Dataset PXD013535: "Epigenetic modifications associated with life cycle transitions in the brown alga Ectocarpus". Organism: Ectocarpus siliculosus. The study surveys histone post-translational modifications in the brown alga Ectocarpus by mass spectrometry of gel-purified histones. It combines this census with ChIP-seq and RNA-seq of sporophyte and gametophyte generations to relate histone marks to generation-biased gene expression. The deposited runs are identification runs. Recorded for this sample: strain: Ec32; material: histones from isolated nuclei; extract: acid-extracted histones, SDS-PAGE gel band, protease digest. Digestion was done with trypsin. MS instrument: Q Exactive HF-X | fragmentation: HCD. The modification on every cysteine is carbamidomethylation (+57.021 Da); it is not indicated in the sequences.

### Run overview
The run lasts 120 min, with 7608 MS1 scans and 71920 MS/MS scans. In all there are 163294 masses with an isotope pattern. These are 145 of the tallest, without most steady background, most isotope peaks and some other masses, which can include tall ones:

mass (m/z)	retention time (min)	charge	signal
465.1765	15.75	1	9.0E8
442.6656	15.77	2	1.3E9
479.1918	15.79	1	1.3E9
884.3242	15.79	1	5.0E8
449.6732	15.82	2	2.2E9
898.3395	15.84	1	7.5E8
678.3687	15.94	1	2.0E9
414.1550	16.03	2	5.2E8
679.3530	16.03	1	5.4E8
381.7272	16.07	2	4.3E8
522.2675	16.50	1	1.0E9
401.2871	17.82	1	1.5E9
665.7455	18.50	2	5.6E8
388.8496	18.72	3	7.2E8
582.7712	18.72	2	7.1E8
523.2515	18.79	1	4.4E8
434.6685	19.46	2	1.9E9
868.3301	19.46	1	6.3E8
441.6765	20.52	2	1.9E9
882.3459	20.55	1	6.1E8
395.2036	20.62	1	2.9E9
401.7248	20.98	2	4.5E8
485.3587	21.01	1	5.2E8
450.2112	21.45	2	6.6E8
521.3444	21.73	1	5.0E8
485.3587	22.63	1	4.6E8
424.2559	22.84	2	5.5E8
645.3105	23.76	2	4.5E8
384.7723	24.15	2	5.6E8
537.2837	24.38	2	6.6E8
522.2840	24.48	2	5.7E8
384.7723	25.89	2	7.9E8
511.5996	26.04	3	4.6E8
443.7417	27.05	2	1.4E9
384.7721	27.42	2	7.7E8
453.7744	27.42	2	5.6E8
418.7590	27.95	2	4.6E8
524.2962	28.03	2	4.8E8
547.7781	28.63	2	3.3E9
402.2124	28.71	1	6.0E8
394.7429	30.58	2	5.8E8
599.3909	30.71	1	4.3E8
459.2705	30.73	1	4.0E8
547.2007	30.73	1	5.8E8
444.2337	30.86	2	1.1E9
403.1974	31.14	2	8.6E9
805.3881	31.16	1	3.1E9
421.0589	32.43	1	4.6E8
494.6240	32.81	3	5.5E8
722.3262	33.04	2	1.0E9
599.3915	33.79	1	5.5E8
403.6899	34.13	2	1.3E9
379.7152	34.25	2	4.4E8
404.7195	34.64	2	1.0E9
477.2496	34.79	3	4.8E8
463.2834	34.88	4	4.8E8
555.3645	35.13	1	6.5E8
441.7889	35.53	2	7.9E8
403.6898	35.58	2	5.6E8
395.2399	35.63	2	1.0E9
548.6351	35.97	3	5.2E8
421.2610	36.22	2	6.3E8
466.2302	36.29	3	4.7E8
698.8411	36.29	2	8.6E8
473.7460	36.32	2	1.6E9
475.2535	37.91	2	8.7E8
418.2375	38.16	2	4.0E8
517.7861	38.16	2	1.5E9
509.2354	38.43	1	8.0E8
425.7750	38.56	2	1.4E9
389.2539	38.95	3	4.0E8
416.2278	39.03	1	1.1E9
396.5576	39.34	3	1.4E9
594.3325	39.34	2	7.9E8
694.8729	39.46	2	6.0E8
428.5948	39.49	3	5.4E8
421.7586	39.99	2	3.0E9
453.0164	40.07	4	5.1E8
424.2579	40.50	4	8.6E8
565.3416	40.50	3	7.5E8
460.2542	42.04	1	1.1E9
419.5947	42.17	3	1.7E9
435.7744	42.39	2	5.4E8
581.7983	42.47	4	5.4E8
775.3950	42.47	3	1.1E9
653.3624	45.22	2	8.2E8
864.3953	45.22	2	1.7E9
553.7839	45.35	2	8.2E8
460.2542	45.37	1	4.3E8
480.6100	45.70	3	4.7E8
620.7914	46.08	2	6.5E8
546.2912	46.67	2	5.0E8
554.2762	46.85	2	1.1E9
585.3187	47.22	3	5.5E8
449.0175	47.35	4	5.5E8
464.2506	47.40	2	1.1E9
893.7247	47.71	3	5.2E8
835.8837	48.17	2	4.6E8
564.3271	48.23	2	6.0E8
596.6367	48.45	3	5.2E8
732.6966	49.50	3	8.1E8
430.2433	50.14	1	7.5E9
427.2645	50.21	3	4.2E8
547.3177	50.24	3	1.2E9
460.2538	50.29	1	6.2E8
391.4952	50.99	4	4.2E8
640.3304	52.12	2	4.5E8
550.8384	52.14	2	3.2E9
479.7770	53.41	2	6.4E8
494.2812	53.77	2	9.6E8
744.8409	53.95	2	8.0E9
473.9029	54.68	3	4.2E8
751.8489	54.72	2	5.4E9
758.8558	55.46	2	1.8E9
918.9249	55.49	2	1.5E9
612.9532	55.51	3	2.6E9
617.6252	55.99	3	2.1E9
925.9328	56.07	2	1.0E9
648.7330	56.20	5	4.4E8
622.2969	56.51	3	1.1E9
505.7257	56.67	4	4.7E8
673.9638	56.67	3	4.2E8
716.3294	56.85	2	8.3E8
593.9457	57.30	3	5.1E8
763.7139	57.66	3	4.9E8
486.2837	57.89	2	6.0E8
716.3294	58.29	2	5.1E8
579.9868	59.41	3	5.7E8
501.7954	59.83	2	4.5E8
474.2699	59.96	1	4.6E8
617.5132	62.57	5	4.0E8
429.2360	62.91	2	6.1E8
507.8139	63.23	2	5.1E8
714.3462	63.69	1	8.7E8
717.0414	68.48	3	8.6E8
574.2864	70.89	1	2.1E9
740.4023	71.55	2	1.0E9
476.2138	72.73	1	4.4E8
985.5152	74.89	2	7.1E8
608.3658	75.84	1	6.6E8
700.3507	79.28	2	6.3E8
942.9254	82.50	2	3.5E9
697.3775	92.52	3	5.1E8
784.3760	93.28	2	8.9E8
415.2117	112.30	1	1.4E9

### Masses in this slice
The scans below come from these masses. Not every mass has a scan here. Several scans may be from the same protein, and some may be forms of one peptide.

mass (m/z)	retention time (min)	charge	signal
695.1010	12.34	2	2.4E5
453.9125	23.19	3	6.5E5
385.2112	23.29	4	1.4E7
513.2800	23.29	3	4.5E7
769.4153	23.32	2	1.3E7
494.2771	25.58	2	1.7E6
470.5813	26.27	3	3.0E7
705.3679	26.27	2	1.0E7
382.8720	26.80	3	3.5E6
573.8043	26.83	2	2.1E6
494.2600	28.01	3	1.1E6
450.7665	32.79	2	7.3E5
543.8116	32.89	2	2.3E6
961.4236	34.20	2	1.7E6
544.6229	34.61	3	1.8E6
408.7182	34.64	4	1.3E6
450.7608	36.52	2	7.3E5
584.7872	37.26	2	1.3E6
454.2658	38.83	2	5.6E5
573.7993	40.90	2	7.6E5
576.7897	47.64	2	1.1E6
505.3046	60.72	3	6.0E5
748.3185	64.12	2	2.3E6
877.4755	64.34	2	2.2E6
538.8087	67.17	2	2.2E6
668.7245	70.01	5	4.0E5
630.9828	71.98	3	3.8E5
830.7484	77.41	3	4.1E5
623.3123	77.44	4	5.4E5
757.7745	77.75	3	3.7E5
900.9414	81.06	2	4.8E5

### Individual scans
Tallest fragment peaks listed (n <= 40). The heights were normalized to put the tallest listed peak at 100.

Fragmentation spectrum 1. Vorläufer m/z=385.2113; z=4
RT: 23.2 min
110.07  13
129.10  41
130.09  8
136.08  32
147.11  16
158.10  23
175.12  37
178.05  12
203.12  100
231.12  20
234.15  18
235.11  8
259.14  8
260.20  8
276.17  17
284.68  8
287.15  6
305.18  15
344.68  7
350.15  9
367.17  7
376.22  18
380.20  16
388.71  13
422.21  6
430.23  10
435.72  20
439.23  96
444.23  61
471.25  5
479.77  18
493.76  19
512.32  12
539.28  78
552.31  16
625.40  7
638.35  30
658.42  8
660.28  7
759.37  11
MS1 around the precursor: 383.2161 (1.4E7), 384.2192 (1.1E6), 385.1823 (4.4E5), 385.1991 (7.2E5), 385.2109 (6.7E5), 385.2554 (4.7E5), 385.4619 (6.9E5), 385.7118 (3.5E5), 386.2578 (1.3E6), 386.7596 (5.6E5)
Ranked matches:
1) KVDAHHAQVIYTR, very high, 99%
Source protein: 40S ribosomal protein S25 (Esi_0090_0028, D8LTW6)
Matched peaks:
m/z 175.12: y1
m/z 276.17: y2
m/z 439.23: y3
m/z 552.31: y4
m/z 344.68: b6^2
m/z 380.20: b7^2
m/z 444.23: b8^2
m/z 493.76: b9^2
m/z 259.14: y2-17
m/z 422.21: y3-17
m/z 435.72: b8-17^2
m/z 376.22: internal-VIY
m/z 110.07: imm. H
m/z 136.08: imm. Y

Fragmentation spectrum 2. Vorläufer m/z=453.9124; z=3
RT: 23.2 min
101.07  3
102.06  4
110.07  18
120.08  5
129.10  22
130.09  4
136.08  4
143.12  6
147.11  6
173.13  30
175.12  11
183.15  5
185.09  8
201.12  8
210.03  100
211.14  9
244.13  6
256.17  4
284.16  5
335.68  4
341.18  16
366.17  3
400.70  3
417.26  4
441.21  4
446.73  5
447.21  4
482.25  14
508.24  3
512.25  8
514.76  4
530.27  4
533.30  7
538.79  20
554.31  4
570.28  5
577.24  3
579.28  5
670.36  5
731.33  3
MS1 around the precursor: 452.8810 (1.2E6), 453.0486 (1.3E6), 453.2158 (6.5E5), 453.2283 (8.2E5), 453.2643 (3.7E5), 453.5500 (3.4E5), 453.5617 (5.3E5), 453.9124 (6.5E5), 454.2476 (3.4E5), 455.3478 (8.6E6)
Ranked matches:
1) [Acetyl]-AAVLASNHHGKGR, very high, 99%
Source protein: Uricase (Esi_0384_0022, D8LM50)
Matched peaks:
m/z 175.12: y1
m/z 417.26: y4
m/z 554.31: y5
m/z 446.73: y8^2
m/z 482.25: y9^2
m/z 538.79: y10^2
m/z 185.09: b2
m/z 284.16: b3
m/z 530.27: y10-17^2
m/z 256.17: a3
m/z 110.07: imm. H

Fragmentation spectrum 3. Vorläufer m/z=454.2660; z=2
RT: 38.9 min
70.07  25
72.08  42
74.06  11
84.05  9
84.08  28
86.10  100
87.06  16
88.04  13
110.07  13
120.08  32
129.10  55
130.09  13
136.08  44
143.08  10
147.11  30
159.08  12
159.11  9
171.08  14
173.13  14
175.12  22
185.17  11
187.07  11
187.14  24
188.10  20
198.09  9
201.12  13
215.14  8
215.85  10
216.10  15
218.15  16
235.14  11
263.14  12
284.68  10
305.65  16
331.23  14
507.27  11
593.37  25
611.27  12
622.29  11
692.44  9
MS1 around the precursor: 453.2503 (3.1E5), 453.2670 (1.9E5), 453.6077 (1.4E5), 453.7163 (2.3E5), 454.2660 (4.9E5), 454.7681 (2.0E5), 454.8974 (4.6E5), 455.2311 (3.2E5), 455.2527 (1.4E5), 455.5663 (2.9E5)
Ranked matches:
1) NTVYVLAK, very high, 99%
Source protein: Uricase (Esi_0384_0022, D8LM50)
Matched peaks:
m/z 147.11: y1
m/z 218.15: y2
m/z 331.23: y3
m/z 593.37: y5
m/z 692.44: y6
m/z 216.10: b2
m/z 129.10: y1-18
m/z 130.09: y1-17
m/z 201.12: y2-17
m/z 198.09: b2-18
m/z 87.06: a1
m/z 188.10: a2
m/z 235.14: internal-VY-28
m/z 263.14: internal-VY
m/z 72.08: imm. V
m/z 74.06: imm. T
m/z 84.08: imm. K-17
m/z 86.10: imm. L/I
m/z 136.08: imm. Y

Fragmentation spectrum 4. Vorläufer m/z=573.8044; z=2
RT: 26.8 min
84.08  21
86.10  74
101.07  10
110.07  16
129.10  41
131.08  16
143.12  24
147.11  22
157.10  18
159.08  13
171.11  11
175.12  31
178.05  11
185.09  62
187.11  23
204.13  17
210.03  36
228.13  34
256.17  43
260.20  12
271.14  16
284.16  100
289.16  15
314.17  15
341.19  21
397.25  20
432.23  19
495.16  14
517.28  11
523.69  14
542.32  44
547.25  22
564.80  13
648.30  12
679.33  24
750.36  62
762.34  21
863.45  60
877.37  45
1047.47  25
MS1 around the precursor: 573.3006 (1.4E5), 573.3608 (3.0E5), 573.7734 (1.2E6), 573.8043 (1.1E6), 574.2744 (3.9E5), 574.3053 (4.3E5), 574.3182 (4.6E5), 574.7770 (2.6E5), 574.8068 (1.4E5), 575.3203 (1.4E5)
Against scan 2, the neutral mass is about 213.12 Da lighter. Shared peaks include scan 2's b2 and b3. Shifted by that mass, divided by the ion's charge: scan 2's y4 to 204.13 (y2 here), y5 to 341.19 (y3 here), y10^2 to 432.23 (y8^2 here).
Ranked matches:
1) [Acetyl]-AAVLASNHHGK, very high, 99%
Source protein: Uricase (Esi_0384_0022, D8LM50)
Matched peaks:
m/z 147.11: y1
m/z 204.13: y2
m/z 341.19: y3
m/z 679.33: y6
m/z 750.36: y7
m/z 863.45: y8
m/z 432.23: y8^2
m/z 517.28: y10^2
m/z 185.09: b2
m/z 284.16: b3
m/z 397.25: b4
m/z 129.10: y1-18
m/z 187.11: y2-17
m/z 157.10: a2
m/z 256.17: a3
m/z 564.80: parent-18^2
m/z 131.08: internal-AS-28
m/z 143.12: internal-AV-28
m/z 159.08: internal-AS
m/z 171.11: internal-AV
m/z 84.08: imm. K-17
m/z 86.10: imm. L/I
m/z 110.07: imm. H
Apparently also in the isolation window: VGIDNTEENR/2 at m/z 573.77, with y1 175.12, y4 547.25, y5 648.30, y6 762.34, y7 877.37, y9 1047.47

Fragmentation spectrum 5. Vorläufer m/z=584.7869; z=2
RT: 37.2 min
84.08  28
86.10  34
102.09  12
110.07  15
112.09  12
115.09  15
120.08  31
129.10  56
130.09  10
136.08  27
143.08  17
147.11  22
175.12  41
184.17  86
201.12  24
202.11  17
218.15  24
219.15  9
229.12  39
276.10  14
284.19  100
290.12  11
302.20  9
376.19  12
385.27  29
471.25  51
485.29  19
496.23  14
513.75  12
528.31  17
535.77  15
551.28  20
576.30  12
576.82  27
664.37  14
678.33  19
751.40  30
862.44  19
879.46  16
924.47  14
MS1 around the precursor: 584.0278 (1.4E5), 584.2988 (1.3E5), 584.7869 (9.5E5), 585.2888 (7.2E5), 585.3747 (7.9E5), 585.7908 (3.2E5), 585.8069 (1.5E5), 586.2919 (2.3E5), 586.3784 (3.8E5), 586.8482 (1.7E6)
Ranked matches:
1) AAM[Oxidation]QSLGFEAK, very high, 99%
Source protein: N/a (Centrin, D8LNH1)
Matched peaks:
m/z 147.11: y1
m/z 218.15: y2
m/z 551.28: y5
m/z 664.37: y6
m/z 751.40: y7
m/z 879.46: y8
m/z 513.75: y9^2
m/z 143.08: b2
m/z 290.12: b3
m/z 129.10: y1-18
m/z 130.09: y1-17
m/z 201.12: y2-17
m/z 862.44: y8-17
m/z 115.09: a2
m/z 84.08: imm. K-17
m/z 86.10: imm. L/I
m/z 120.08: imm. F

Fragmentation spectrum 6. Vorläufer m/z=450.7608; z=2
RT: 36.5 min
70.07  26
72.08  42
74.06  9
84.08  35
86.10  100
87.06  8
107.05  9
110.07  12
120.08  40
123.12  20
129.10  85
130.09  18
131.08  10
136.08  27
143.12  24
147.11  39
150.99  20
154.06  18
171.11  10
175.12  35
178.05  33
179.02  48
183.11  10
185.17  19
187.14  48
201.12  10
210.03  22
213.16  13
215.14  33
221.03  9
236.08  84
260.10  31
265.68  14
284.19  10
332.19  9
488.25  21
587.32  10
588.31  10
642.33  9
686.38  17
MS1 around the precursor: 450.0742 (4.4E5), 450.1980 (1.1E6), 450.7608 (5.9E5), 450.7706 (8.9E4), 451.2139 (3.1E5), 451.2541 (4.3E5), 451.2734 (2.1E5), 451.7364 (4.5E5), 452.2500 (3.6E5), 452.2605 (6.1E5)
Ranked matches:
1) TLVVPSER, very high, 98%
Source protein: Endonuclease (Esi_0020_0074, D8LHV3)
Matched peaks:
m/z 175.12: y1
m/z 488.25: y4
m/z 587.32: y5
m/z 686.38: y6
m/z 215.14: b2
m/z 74.06: a1
m/z 187.14: a2
m/z 70.07: imm. P
m/z 72.08: imm. V
m/z 86.10: imm. L/I

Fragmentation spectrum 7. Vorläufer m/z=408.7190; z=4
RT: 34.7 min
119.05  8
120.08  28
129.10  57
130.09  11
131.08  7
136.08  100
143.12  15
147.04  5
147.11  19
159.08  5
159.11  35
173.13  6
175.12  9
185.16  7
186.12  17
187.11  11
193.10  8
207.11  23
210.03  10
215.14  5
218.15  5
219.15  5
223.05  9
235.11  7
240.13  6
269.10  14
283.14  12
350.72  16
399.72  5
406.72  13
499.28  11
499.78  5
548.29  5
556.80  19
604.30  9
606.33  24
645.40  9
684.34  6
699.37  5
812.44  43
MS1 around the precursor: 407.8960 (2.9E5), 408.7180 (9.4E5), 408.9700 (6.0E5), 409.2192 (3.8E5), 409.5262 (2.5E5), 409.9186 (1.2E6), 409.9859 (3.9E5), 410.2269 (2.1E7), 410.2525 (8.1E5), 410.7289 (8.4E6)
Ranked matches:
1) YASVVDGKPERPWK, high, 90%
Source protein: Corrinoid adenosyltransferase MMAB (Esi_0186_0010, D8LH13)
Matched peaks:
m/z 147.11: y1
m/z 812.44: y6
m/z 406.72: y6^2
m/z 499.28: y8^2
m/z 556.80: y9^2
m/z 606.33: y10^2
m/z 235.11: b2
m/z 129.10: y1-18
m/z 130.09: y1-17
m/z 548.29: y9-17^2
m/z 207.11: a2
m/z 131.08: internal-AS-28
m/z 159.08: internal-AS
m/z 159.11: internal-SV-28
m/z 186.12: internal-GK
m/z 187.11: internal-SV
m/z 136.08: imm. Y

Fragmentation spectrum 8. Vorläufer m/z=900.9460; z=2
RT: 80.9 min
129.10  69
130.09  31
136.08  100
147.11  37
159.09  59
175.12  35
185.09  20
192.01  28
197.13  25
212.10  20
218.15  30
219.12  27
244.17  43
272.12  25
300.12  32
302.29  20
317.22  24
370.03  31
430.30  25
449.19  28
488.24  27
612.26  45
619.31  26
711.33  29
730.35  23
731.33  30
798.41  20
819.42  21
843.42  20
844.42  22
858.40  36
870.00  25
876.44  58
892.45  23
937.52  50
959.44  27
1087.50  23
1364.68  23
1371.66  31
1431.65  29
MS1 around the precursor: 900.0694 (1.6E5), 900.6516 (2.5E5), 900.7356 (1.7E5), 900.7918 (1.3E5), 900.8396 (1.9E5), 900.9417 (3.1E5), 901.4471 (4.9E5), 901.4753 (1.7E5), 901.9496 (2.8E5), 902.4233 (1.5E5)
Ranked matches:
1) TTSFDCAEQFAIIVAK, high, 90%
Source protein: Uricase (Esi_0384_0022, D8LM50)
Matched peaks:
m/z 147.11: y1
m/z 218.15: y2
m/z 317.22: y3
m/z 430.30: y4
m/z 1364.68: y12
m/z 129.10: y1-18
m/z 130.09: y1-17
m/z 185.09: b2-18
m/z 272.12: b3-18

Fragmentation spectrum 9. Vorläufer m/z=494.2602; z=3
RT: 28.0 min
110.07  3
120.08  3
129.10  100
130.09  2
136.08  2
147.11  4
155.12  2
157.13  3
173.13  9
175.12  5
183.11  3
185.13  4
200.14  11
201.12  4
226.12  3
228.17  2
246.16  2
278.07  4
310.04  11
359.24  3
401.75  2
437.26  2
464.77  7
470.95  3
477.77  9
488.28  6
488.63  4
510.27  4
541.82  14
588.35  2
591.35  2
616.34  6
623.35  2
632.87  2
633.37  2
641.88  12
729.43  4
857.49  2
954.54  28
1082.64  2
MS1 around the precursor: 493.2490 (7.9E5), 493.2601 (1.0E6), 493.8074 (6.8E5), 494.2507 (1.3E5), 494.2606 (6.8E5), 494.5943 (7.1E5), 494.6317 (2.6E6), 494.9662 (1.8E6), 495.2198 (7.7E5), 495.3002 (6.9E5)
Ranked matches:
1) VDAHHAQVIYTRA, moderate, 70%
2) QQHSRDGALELAR, very low, 15%
3) none of these, very low, 15%
More than one sequence is compatible with the scan.
Source protein: 40S ribosomal protein S25 (Esi_0090_0028, D8LTW6), if the peptide is right
Matched peaks under the best match:
m/z 246.16: y2
m/z 510.27: y4
m/z 623.35: y5
m/z 110.07: imm. H
m/z 136.08: imm. Y

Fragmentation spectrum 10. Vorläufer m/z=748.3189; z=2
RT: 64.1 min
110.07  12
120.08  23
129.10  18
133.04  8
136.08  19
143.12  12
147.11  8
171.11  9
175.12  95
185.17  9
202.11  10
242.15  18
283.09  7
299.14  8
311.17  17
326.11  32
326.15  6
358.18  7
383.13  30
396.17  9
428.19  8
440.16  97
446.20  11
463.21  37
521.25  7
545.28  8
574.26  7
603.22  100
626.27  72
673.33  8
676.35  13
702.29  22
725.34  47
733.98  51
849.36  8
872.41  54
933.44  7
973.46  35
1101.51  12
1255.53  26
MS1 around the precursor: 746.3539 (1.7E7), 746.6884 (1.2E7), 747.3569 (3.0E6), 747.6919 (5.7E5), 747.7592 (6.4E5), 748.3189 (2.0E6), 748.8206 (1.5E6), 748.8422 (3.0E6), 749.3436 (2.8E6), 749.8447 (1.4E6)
Ranked matches: no peptide assigned

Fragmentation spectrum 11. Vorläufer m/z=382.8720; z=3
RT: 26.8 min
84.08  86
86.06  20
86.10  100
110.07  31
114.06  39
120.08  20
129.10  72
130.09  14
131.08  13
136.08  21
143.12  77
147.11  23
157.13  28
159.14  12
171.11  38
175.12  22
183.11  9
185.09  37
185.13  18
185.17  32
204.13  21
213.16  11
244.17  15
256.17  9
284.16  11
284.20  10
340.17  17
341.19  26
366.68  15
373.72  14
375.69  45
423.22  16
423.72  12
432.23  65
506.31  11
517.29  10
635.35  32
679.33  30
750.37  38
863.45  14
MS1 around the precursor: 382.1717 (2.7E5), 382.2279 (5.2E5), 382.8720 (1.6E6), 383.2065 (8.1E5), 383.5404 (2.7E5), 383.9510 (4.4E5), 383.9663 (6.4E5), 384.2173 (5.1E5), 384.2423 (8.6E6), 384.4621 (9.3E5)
The same neutral mass as scan 4, at another charge and at about the same time. Shared peaks include scan 4's y1, y2, y3, y6, y7, y8, y8^2 and y10^2.
Ranked matches:
1) [Acetyl]-AAVLASNHHGK, very high, 99%
Source protein: Uricase (Esi_0384_0022, D8LM50)
Matched peaks:
m/z 147.11: y1
m/z 204.13: y2
m/z 341.19: y3
m/z 679.33: y6
m/z 340.17: y6^2
m/z 750.37: y7
m/z 375.69: y7^2
m/z 863.45: y8
m/z 432.23: y8^2
m/z 517.29: y10^2
m/z 114.06: b1
m/z 185.09: b2
m/z 284.16: b3
m/z 129.10: y1-18
m/z 130.09: y1-17
m/z 366.68: y7-18^2
m/z 423.22: y8-18^2
m/z 423.72: y8-17^2
m/z 86.06: a1
m/z 256.17: a3
m/z 143.12: internal-AV-28
m/z 157.13: internal-LA-28
m/z 171.11: internal-AV
m/z 185.13: internal-LA
m/z 185.17: internal-VL-28
m/z 213.16: internal-VL
m/z 284.20: internal-AVL
m/z 84.08: imm. K-17
m/z 86.10: imm. L/I
m/z 110.07: imm. H

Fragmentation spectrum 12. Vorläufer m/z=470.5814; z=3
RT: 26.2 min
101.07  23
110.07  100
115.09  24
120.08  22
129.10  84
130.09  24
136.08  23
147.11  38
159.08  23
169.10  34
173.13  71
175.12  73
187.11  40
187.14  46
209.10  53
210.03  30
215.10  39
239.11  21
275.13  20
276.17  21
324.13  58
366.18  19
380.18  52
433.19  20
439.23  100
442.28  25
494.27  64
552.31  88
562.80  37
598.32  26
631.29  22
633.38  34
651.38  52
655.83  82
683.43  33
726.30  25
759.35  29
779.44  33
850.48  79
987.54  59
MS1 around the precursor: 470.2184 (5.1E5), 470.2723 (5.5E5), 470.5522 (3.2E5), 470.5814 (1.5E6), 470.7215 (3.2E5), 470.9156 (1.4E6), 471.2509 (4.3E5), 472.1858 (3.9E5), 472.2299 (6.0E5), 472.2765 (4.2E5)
Relative to scan 1, this peptide measures about 128.09 Da lighter. The peaks in common include that scan's y1, y2, y3 and y4. Shifted by that mass, divided by the ion's charge: that scan's b8^2 to 380.18 (b7^2 here).
Ranked matches:
1) VDAHHAQVIYTR, very high, 99%
Source protein: 40S ribosomal protein S25 (Esi_0090_0028, D8LTW6)
Matched peaks:
m/z 175.12: y1
m/z 276.17: y2
m/z 439.23: y3
m/z 552.31: y4
m/z 651.38: y5
m/z 779.44: y6
m/z 850.48: y7
m/z 987.54: y8
m/z 494.27: y8^2
m/z 562.80: y9^2
m/z 598.32: y10^2
m/z 655.83: y11^2
m/z 215.10: b2
m/z 759.35: b7
m/z 380.18: b7^2
m/z 187.11: a2
m/z 209.10: internal-AH
m/z 275.13: internal-HH
m/z 324.13: internal-DAH
m/z 101.07: imm. Q
m/z 110.07: imm. H
m/z 136.08: imm. Y

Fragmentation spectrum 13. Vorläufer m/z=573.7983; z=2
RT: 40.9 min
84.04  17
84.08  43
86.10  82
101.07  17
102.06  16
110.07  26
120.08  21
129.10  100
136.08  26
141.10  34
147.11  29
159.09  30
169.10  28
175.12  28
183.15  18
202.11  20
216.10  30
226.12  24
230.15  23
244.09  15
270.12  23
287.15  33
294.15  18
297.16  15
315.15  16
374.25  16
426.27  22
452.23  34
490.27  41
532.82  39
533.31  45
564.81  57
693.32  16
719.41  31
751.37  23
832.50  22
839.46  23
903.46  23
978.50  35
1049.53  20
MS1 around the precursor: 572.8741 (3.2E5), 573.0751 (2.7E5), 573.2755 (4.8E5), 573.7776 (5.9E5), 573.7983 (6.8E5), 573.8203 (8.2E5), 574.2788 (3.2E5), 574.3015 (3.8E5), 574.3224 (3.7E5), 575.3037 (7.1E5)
Ranked matches:
1) PAGAVLNDYAR, very high, 99%
Source protein: Similar to copine VIII isoform 2 (Esi_0144_0057, D7FKI8)
Matched peaks:
m/z 175.12: y1
m/z 751.37: y6
m/z 978.50: y9
m/z 1049.53: y10
m/z 169.10: b2
m/z 226.12: b3
m/z 297.16: b4
m/z 903.46: y8-18
m/z 452.23: y8-18^2
m/z 141.10: a2
m/z 86.10: imm. L/I
m/z 136.08: imm. Y

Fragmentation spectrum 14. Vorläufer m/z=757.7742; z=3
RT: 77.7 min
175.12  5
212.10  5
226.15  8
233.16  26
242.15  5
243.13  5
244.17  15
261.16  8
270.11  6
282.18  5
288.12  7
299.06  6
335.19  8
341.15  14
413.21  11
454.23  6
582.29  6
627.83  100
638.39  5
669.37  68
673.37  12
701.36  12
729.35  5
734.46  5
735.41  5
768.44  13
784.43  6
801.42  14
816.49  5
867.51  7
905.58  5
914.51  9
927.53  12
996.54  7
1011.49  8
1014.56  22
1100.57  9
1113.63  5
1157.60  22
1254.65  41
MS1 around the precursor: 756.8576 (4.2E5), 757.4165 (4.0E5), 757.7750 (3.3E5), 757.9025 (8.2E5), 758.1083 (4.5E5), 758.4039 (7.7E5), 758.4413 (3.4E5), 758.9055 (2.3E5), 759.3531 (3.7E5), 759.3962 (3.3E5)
Ranked matches:
1) VSLPKPLGIQLEEVVPGSPGVR, high, 90%
Source protein: PDZ domain-containing protein (Esi_0116_0077, D8LDD4)
Matched peaks:
m/z 175.12: y1
m/z 669.37: y7
m/z 335.19: y7^2
m/z 768.44: y8
m/z 867.51: y9
m/z 996.54: y10
m/z 905.58: b9
m/z 638.39: b12^2
m/z 282.18: b3-18

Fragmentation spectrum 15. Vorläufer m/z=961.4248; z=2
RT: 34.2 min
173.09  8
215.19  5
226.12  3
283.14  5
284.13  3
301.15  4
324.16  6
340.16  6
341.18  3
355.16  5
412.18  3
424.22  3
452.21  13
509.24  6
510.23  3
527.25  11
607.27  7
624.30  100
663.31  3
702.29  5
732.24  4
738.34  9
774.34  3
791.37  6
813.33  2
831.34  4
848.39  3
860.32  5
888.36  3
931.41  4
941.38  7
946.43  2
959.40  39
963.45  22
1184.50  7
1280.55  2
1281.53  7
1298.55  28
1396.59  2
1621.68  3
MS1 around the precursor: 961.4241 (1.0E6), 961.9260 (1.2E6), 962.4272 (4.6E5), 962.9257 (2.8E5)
Ranked matches:
1) VKDDEDEGAPQNPPEQGP, very high, 99%
Source protein: Corrinoid adenosyltransferase MMAB (Esi_0186_0010, D8LH13)
Matched peaks:
m/z 173.09: y2
m/z 301.15: y3
m/z 527.25: y5
m/z 624.30: y6
m/z 738.34: y7
m/z 963.45: y9
m/z 702.29: b6
m/z 831.34: b7
m/z 888.36: b8
m/z 959.40: b9
m/z 1184.50: b11
m/z 1298.55: b12
m/z 283.14: y3-18
m/z 284.13: y3-17
m/z 412.18: y4-18
m/z 509.24: y5-18
m/z 607.27: y6-17
m/z 848.39: y8-18
m/z 946.43: y9-17
m/z 813.33: b7-18
m/z 941.38: b9-18
m/z 1280.55: b12-18
m/z 1281.53: b12-17
m/z 931.41: a9
m/z 226.12: internal-PQ
m/z 324.16: internal-PPE
m/z 340.16: internal-PQN
m/z 355.16: internal-PEQ
m/z 452.21: internal-PPEQ
m/z 663.31: internal-PQNPPE

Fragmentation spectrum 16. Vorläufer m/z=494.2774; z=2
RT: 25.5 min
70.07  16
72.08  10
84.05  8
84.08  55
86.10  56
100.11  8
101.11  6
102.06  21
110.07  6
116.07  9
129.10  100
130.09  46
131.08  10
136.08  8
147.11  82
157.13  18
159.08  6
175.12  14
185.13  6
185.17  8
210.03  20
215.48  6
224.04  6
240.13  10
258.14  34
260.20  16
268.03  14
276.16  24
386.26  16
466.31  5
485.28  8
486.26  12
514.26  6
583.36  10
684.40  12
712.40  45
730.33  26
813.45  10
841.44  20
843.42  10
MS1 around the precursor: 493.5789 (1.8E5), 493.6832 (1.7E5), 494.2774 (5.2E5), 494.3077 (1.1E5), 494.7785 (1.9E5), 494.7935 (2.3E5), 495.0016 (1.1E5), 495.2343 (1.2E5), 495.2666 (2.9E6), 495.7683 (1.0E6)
Ranked matches:
1) AIRELEEK, high, 95%
Source protein: 40S ribosomal protein S25 (Esi_0090_0028, D8LTW6)
Matched peaks:
m/z 147.11: y1
m/z 276.16: y2
m/z 185.13: b2
m/z 583.36: b5
m/z 712.40: b6
m/z 841.44: b7
m/z 129.10: y1-18
m/z 130.09: y1-17
m/z 258.14: y2-18
m/z 157.13: a2
m/z 684.40: a6
m/z 813.45: a7
m/z 485.28: parent-18^2
m/z 84.05: imm. E-18
m/z 84.08: imm. K-17
m/z 86.10: imm. L/I
m/z 101.11: imm. K
m/z 102.06: imm. E

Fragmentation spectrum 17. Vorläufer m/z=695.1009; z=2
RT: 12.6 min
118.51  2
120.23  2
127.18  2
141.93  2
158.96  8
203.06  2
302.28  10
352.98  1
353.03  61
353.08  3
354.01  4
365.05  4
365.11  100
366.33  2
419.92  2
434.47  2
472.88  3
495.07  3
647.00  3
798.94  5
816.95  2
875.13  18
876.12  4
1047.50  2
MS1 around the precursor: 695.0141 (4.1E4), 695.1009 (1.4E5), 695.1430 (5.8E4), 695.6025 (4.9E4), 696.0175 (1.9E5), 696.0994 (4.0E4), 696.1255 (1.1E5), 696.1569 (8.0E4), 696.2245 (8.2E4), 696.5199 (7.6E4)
Ranked matches: unassigned

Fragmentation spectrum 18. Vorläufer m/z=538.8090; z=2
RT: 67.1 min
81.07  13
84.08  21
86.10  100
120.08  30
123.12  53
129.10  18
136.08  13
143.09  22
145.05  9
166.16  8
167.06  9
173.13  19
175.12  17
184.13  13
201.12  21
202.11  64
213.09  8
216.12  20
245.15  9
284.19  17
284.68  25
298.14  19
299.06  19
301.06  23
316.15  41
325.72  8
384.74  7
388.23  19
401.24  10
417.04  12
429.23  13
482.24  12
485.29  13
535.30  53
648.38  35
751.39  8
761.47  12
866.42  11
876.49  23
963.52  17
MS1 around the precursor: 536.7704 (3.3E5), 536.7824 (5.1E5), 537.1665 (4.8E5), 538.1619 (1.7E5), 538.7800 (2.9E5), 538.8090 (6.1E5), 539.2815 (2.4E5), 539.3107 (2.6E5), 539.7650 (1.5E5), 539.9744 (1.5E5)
Ranked matches:
1) LSDLLFAAAR, very high, 99%
Source protein: Corrinoid adenosyltransferase MMAB (Esi_0186_0010, D8LH13)
Matched peaks:
m/z 175.12: y1
m/z 388.23: y4
m/z 535.30: y5
m/z 648.38: y6
m/z 761.47: y7
m/z 876.49: y8
m/z 201.12: b2
m/z 316.15: b3
m/z 429.23: b4
m/z 298.14: b3-18
m/z 173.13: a2
m/z 401.24: a4
m/z 86.10: imm. L/I
m/z 120.08: imm. F

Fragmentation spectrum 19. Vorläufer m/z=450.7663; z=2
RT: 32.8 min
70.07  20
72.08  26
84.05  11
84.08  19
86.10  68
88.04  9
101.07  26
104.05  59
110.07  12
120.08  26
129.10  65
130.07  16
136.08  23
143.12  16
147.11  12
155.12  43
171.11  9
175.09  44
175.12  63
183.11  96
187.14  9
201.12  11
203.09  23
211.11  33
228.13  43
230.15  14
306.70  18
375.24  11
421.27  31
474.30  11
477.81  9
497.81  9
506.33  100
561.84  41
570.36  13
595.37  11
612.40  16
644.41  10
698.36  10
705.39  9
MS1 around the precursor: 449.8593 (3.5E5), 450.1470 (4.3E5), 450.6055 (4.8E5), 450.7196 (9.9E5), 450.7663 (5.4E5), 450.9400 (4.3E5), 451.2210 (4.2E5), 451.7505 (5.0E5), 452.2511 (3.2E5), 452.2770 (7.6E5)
Ranked matches:
1) AGQAVVSIR, very high, 99%
Source protein: Similar to copine VIII isoform 2 (Esi_0144_0057, D7FKI8)
Matched peaks:
m/z 175.12: y1
m/z 375.24: y3
m/z 474.30: y4
m/z 644.41: y6
m/z 101.07: a2
m/z 72.08: imm. V
m/z 84.05: imm. Q-17
m/z 86.10: imm. L/I

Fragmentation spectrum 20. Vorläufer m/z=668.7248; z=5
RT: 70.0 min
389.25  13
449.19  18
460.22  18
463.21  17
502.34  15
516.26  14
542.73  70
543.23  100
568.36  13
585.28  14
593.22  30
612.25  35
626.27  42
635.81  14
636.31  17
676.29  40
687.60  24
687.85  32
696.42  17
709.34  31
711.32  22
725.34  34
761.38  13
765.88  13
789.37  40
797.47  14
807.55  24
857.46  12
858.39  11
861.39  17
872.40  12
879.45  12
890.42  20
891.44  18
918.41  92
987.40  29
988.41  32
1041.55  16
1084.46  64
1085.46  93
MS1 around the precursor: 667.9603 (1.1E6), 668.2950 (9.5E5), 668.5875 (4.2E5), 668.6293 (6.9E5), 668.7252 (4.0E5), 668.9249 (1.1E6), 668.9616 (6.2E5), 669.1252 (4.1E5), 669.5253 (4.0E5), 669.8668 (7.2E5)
Ranked matches:
1) M[Oxidation]SDKDTREDINKVFNLFDDDQTGHITLR, high, 90%
Source protein: N/a (Centrin, D8LNH1)
Matched peaks:
m/z 389.25: y3
m/z 502.34: y4
m/z 696.42: y6
m/z 797.47: y7
m/z 635.81: y11^2
m/z 709.34: y12^2
m/z 765.88: y13^2
m/z 593.22: b5
m/z 725.34: b12^2
m/z 636.31: y11^2 M+1

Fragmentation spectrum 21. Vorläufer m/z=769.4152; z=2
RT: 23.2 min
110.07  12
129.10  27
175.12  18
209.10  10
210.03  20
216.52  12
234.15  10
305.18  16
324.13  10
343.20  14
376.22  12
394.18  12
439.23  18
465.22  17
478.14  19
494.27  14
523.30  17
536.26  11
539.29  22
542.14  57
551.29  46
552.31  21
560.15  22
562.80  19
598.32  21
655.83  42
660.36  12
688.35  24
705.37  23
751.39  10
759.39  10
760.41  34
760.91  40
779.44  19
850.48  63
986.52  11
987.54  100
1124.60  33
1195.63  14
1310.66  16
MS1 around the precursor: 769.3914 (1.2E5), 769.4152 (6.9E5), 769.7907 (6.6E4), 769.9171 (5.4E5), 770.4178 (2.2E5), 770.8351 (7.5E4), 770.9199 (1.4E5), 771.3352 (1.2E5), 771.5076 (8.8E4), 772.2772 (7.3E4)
Relative to scan 12, this peptide measures about 128.09 Da heavier. The peaks in common include that scan's y3, y6, y7, y8, y8^2, y9^2, y10^2 and y11^2. Moved by the same mass: scan 12's b2 to 343.20 (b3 here).
Ranked matches:
1) KVDAHHAQVIYTR, very high, 99%
Source protein: 40S ribosomal protein S25 (Esi_0090_0028, D8LTW6)
Matched peaks:
m/z 175.12: y1
m/z 439.23: y3
m/z 779.44: y6
m/z 850.48: y7
m/z 987.54: y8
m/z 494.27: y8^2
m/z 1124.60: y9
m/z 562.80: y9^2
m/z 1195.63: y10
m/z 598.32: y10^2
m/z 1310.66: y11
m/z 655.83: y11^2
m/z 705.37: y12^2
m/z 343.20: b3
m/z 551.29: b5
m/z 688.35: b6
m/z 759.39: b7
m/z 986.52: b9
m/z 523.30: a5
m/z 660.36: a6
m/z 760.41: parent-18^2
m/z 209.10: internal-AH
m/z 324.13: internal-DAH
m/z 376.22: internal-VIY
m/z 110.07: imm. H
m/z 760.91: parent-18^2 M+1

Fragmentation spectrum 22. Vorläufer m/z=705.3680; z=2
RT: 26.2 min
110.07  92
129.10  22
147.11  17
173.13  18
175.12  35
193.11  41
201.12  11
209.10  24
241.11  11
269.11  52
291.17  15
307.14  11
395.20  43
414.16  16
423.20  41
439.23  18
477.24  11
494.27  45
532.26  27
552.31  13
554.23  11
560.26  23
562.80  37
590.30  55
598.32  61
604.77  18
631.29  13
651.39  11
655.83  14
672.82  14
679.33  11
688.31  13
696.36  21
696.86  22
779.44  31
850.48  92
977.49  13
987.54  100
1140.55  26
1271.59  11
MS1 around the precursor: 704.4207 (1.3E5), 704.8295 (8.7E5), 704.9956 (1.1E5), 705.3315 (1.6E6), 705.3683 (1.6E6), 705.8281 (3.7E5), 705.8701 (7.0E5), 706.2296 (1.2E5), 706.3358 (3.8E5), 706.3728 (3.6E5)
Same neutral mass as scan 12, at another charge and at about the same time. Recurring here: that scan's y5, y6, y7, y8, y8^2, y9^2, y10^2 and y11^2.
Ranked matches:
1) VDAHHAQVIYTR, very high, 99%
Source protein: 40S ribosomal protein S25 (Esi_0090_0028, D8LTW6)
Matched peaks:
m/z 175.12: y1
m/z 439.23: y3
m/z 552.31: y4
m/z 651.39: y5
m/z 779.44: y6
m/z 850.48: y7
m/z 987.54: y8
m/z 494.27: y8^2
m/z 562.80: y9^2
m/z 598.32: y10^2
m/z 655.83: y11^2
m/z 423.20: b4
m/z 560.26: b5
m/z 307.14: b6-18^2
m/z 395.20: a4
m/z 532.26: a5
m/z 696.36: parent-18^2
m/z 696.86: parent-17^2
m/z 209.10: internal-AH
m/z 110.07: imm. H

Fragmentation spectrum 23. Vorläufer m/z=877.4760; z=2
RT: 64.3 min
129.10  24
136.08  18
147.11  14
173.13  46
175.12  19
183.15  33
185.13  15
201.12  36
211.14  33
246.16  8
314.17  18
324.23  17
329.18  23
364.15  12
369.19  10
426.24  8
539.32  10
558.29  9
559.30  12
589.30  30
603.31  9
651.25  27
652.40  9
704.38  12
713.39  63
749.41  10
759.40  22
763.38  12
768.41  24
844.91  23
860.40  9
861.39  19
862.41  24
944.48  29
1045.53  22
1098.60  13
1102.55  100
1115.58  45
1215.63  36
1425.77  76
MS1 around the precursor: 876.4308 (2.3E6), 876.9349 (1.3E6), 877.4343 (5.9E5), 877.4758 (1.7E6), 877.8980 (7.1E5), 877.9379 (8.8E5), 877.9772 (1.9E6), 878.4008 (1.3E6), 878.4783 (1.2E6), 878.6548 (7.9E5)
Ranked matches:
1) SLQPLLGTGQGVEEVAR, very high, 99%
Source protein: Corrinoid adenosyltransferase MMAB (Esi_0186_0010, D8LH13)
Matched peaks:
m/z 175.12: y1
m/z 246.16: y2
m/z 603.31: y5
m/z 759.40: y7
m/z 944.48: y9
m/z 1045.53: y10
m/z 1102.55: y11
m/z 1215.63: y12
m/z 1425.77: y14
m/z 713.39: y14^2
m/z 201.12: b2
m/z 329.18: b3
m/z 426.24: b4
m/z 539.32: b5
m/z 652.40: b6
m/z 704.38: y14-18^2
m/z 768.41: y15-18^2
m/z 173.13: a2
m/z 183.15: internal-PL-28
m/z 211.14: internal-PL
m/z 324.23: internal-PLL

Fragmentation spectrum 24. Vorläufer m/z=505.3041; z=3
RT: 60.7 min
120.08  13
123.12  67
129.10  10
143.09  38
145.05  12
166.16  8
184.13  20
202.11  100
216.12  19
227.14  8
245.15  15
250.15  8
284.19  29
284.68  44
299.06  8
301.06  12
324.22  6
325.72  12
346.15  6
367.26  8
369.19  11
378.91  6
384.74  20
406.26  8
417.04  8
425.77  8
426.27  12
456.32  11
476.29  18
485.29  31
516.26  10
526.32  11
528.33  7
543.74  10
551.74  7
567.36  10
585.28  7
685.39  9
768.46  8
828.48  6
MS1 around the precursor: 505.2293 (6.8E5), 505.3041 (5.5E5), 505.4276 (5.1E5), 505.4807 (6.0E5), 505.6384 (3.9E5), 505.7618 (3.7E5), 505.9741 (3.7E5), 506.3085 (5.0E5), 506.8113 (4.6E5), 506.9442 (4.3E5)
Ranked matches: no confident match

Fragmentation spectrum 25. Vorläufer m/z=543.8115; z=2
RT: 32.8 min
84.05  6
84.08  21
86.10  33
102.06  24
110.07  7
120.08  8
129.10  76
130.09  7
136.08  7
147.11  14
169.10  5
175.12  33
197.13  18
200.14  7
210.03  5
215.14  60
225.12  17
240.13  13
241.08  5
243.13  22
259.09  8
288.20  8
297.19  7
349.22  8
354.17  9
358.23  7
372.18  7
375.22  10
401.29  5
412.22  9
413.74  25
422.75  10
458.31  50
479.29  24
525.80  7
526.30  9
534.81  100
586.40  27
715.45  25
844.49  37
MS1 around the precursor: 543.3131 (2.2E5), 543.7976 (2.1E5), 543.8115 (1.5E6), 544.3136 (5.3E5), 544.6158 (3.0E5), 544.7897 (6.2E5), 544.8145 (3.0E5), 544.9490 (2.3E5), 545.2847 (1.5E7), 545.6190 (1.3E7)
Ranked matches:
1) ELEEKGLIR, very high, 99%
Source protein: 40S ribosomal protein S25 (Esi_0090_0028, D8LTW6)
Matched peaks:
m/z 175.12: y1
m/z 288.20: y2
m/z 401.29: y3
m/z 458.31: y4
m/z 586.40: y5
m/z 715.45: y6
m/z 358.23: y6^2
m/z 844.49: y7
m/z 422.75: y7^2
m/z 479.29: y8^2
m/z 243.13: b2
m/z 372.18: b3
m/z 349.22: y6-18^2
m/z 413.74: y7-18^2
m/z 225.12: b2-18
m/z 354.17: b3-18
m/z 102.06: a1
m/z 215.14: a2
m/z 534.81: parent-18^2
m/z 241.08: internal-EE-18
m/z 259.09: internal-EE
m/z 84.05: imm. E-18
m/z 84.08: imm. K-17
m/z 86.10: imm. L/I

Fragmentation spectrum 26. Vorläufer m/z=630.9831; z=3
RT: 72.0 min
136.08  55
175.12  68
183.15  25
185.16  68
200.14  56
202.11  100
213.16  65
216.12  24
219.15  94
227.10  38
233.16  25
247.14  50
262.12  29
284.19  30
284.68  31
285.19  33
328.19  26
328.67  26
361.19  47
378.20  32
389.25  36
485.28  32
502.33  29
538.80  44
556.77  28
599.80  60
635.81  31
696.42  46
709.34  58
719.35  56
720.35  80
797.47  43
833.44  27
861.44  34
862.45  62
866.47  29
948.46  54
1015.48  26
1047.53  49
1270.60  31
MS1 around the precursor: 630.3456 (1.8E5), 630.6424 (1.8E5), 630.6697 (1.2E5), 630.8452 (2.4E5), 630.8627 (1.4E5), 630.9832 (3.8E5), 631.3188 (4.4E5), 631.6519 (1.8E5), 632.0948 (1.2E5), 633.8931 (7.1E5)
Relative to scan 20, this peptide measures about 1448.66 Da lighter. Shared peaks include scan 20's y3, y4, y6, y7, y11^2 and y12^2.
Ranked matches:
1) VFNLFDDDQTGHITLR, very high, 99%
Source protein: N/a (Centrin, D8LNH1)
Matched peaks:
m/z 175.12: y1
m/z 389.25: y3
m/z 502.33: y4
m/z 696.42: y6
m/z 797.47: y7
m/z 1270.60: y11
m/z 635.81: y11^2
m/z 709.34: y12^2
m/z 247.14: b2
m/z 361.19: b3
m/z 719.35: b6-17
m/z 219.15: a2

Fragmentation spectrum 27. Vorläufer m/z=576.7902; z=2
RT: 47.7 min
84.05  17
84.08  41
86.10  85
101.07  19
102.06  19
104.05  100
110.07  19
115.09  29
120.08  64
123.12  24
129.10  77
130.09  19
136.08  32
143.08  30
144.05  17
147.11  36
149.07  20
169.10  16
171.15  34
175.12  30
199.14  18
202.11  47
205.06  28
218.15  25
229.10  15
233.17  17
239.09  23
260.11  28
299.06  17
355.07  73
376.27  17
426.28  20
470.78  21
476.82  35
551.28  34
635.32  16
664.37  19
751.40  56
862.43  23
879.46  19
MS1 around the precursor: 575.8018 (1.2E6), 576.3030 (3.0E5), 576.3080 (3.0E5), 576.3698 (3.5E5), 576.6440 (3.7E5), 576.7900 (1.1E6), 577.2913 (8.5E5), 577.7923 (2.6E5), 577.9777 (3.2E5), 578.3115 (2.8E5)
Relative to scan 5, this peptide measures about 15.99 Da lighter. Shared peaks include scan 5's b2, y1, y2, y5, y6, y7 and y8.
Ranked matches:
1) AAMQSLGFEAK, very high, 99%
Source protein: N/a (Centrin, D8LNH1)
Matched peaks:
m/z 147.11: y1
m/z 218.15: y2
m/z 551.28: y5
m/z 664.37: y6
m/z 751.40: y7
m/z 879.46: y8
m/z 143.08: b2
m/z 129.10: y1-18
m/z 130.09: y1-17
m/z 862.43: y8-17
m/z 115.09: a2
m/z 260.11: internal-MQ
m/z 84.05: imm. E-18
m/z 84.08: imm. K-17
m/z 86.10: imm. L/I
m/z 101.07: imm. Q
m/z 102.06: imm. E
m/z 104.05: imm. M
m/z 120.08: imm. F

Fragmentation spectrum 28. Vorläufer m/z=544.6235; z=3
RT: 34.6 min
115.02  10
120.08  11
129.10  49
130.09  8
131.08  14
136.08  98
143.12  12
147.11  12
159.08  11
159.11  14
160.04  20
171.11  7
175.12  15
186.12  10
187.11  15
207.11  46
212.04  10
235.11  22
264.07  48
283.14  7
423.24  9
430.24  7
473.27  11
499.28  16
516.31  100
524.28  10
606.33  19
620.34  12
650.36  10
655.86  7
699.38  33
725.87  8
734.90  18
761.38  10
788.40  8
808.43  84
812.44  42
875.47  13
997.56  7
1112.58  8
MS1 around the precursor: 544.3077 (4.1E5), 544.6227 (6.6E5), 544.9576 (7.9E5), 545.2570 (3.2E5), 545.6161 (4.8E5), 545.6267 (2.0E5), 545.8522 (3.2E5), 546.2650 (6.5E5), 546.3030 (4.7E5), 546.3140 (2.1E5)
The same neutral mass as scan 7, at another charge and at about the same time. The peaks in common include scan 7's b2, y1, y6, y8^2 and y10^2.
Ranked matches:
1) YASVVDGKPERPWK, very high, 99%
Source protein: Corrinoid adenosyltransferase MMAB (Esi_0186_0010, D8LH13)
Matched peaks:
m/z 147.11: y1
m/z 430.24: y3
m/z 812.44: y6
m/z 997.56: y8
m/z 499.28: y8^2
m/z 1112.58: y9
m/z 606.33: y10^2
m/z 655.86: y11^2
m/z 699.38: y12^2
m/z 734.90: y13^2
m/z 235.11: b2
m/z 129.10: y1-18
m/z 130.09: y1-17
m/z 207.11: a2
m/z 136.08: imm. Y

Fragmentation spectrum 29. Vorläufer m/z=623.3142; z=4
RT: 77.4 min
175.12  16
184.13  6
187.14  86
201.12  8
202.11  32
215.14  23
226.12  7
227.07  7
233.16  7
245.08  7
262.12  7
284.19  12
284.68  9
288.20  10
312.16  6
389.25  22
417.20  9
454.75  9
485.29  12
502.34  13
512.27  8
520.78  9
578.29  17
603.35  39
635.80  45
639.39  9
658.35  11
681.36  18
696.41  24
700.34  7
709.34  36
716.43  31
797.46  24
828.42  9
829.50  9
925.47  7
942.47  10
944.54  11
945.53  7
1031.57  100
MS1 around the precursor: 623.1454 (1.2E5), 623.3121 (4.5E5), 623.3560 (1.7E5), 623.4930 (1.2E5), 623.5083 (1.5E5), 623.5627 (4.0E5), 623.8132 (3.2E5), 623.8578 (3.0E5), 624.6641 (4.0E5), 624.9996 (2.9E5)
Compared with scan 26, the neutral mass is about 599.30 Da heavier. The peaks in common include that scan's y1, y3, y4, y6, y7, y11^2 and y12^2.
Ranked matches:
1) EDINKVFNLFDDDQTGHITLR, very high, 99%
Source protein: N/a (Centrin, D8LNH1)
Matched peaks:
m/z 175.12: y1
m/z 288.20: y2
m/z 389.25: y3
m/z 502.34: y4
m/z 639.39: y5
m/z 696.41: y6
m/z 797.46: y7
m/z 520.78: y9^2
m/z 578.29: y10^2
m/z 635.80: y11^2
m/z 709.34: y12^2
m/z 245.08: b2
m/z 454.75: y8-17^2
m/z 700.34: y12-18^2
m/z 227.07: b2-18
m/z 681.36: b6-18
m/z 828.42: b7-18
m/z 942.47: b8-18
m/z 262.12: internal-FN
Apparently also in the isolation window: TISDLISVELR/2 at m/z 623.36, with b2 215.14, b4 417.20, y5 603.35, y6 716.43, y8 944.54, y9 1031.57

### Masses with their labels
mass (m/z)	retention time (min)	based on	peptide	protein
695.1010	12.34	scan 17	unassigned	-
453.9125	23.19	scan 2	[Acetyl]-AAVLASNHHGKGR	Uricase (D8LM50)
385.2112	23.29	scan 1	KVDAHHAQVIYTR	40S ribosomal protein S25 (D8LTW6)
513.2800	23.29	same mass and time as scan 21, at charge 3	KVDAHHAQVIYTR	40S ribosomal protein S25 (D8LTW6)
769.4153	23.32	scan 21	KVDAHHAQVIYTR	40S ribosomal protein S25 (D8LTW6)
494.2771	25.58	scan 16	AIRELEEK	40S ribosomal protein S25 (D8LTW6)
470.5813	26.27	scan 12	VDAHHAQVIYTR	40S ribosomal protein S25 (D8LTW6)
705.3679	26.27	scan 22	VDAHHAQVIYTR	40S ribosomal protein S25 (D8LTW6)
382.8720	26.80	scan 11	[Acetyl]-AAVLASNHHGK	Uricase (D8LM50)
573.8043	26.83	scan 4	[Acetyl]-AAVLASNHHGK	Uricase (D8LM50)
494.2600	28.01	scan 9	VDAHHAQVIYTRA (uncertain)	40S ribosomal protein S25 (D8LTW6), if the peptide is right
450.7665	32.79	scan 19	AGQAVVSIR	Similar to copine VIII isoform 2 (D7FKI8)
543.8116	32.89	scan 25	ELEEKGLIR	40S ribosomal protein S25 (D8LTW6)
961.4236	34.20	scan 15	VKDDEDEGAPQNPPEQGP	Corrinoid adenosyltransferase MMAB (D8LH13)
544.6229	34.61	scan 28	YASVVDGKPERPWK	Corrinoid adenosyltransferase MMAB (D8LH13)
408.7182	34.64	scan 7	YASVVDGKPERPWK	Corrinoid adenosyltransferase MMAB (D8LH13)
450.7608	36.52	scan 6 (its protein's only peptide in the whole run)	TLVVPSER	Endonuclease (D8LHV3) (rests on one peptide)
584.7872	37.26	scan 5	AAM[Oxidation]QSLGFEAK	Centrin
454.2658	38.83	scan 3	NTVYVLAK	Uricase (D8LM50)
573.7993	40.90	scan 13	PAGAVLNDYAR	Similar to copine VIII isoform 2 (D7FKI8)
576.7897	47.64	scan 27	AAMQSLGFEAK	Centrin
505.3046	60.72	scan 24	unassigned	-
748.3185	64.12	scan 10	unassigned	-
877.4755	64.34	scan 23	SLQPLLGTGQGVEEVAR	Corrinoid adenosyltransferase MMAB (D8LH13)
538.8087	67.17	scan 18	LSDLLFAAAR	Corrinoid adenosyltransferase MMAB (D8LH13)
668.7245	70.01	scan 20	M[Oxidation]SDKDTREDINKVFNLFDDDQTGHITLR	Centrin
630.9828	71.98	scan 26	VFNLFDDDQTGHITLR	Centrin
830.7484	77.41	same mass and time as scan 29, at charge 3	EDINKVFNLFDDDQTGHITLR	Centrin
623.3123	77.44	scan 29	EDINKVFNLFDDDQTGHITLR	Centrin
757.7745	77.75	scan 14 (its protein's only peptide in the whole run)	VSLPKPLGIQLEEVVPGSPGVR	PDZ domain-containing protein (D8LDD4) (rests on one peptide)
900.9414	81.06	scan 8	TTSFDCAEQFAIIVAK	Uricase (D8LM50)

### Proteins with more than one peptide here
- Scans 1, 12, 16, 21, 22 and 25: 4 peptides of 40S ribosomal protein S25 (Esi_0090_0028, D8LTW6). These scans cover residues 80-104 of its 110 residues. Scan 9 may belong here too.
- Scans 2, 3, 4, 8 and 11: 4 peptides of Uricase (Esi_0384_0022, D8LM50). These scans cover residues 2-14 and 62-85 of its 307 residues.
- Scans 5, 20, 26, 27 and 29: 4 peptides of N/a (Centrin, D8LNH1). These scans cover residues 49-59 and 91-118 of its 166 residues.
- Scans 7, 15, 18, 23 and 28: 4 peptides of Corrinoid adenosyltransferase MMAB (Esi_0186_0010, D8LH13). These scans cover residues 215-231, 236-259 and 266-283 of its 283 residues.
- Scans 13 and 19: 2 peptides of Similar to copine VIII isoform 2 (Esi_0144_0057, D7FKI8). These scans cover residues 112-120 and 308-318 of its 573 residues.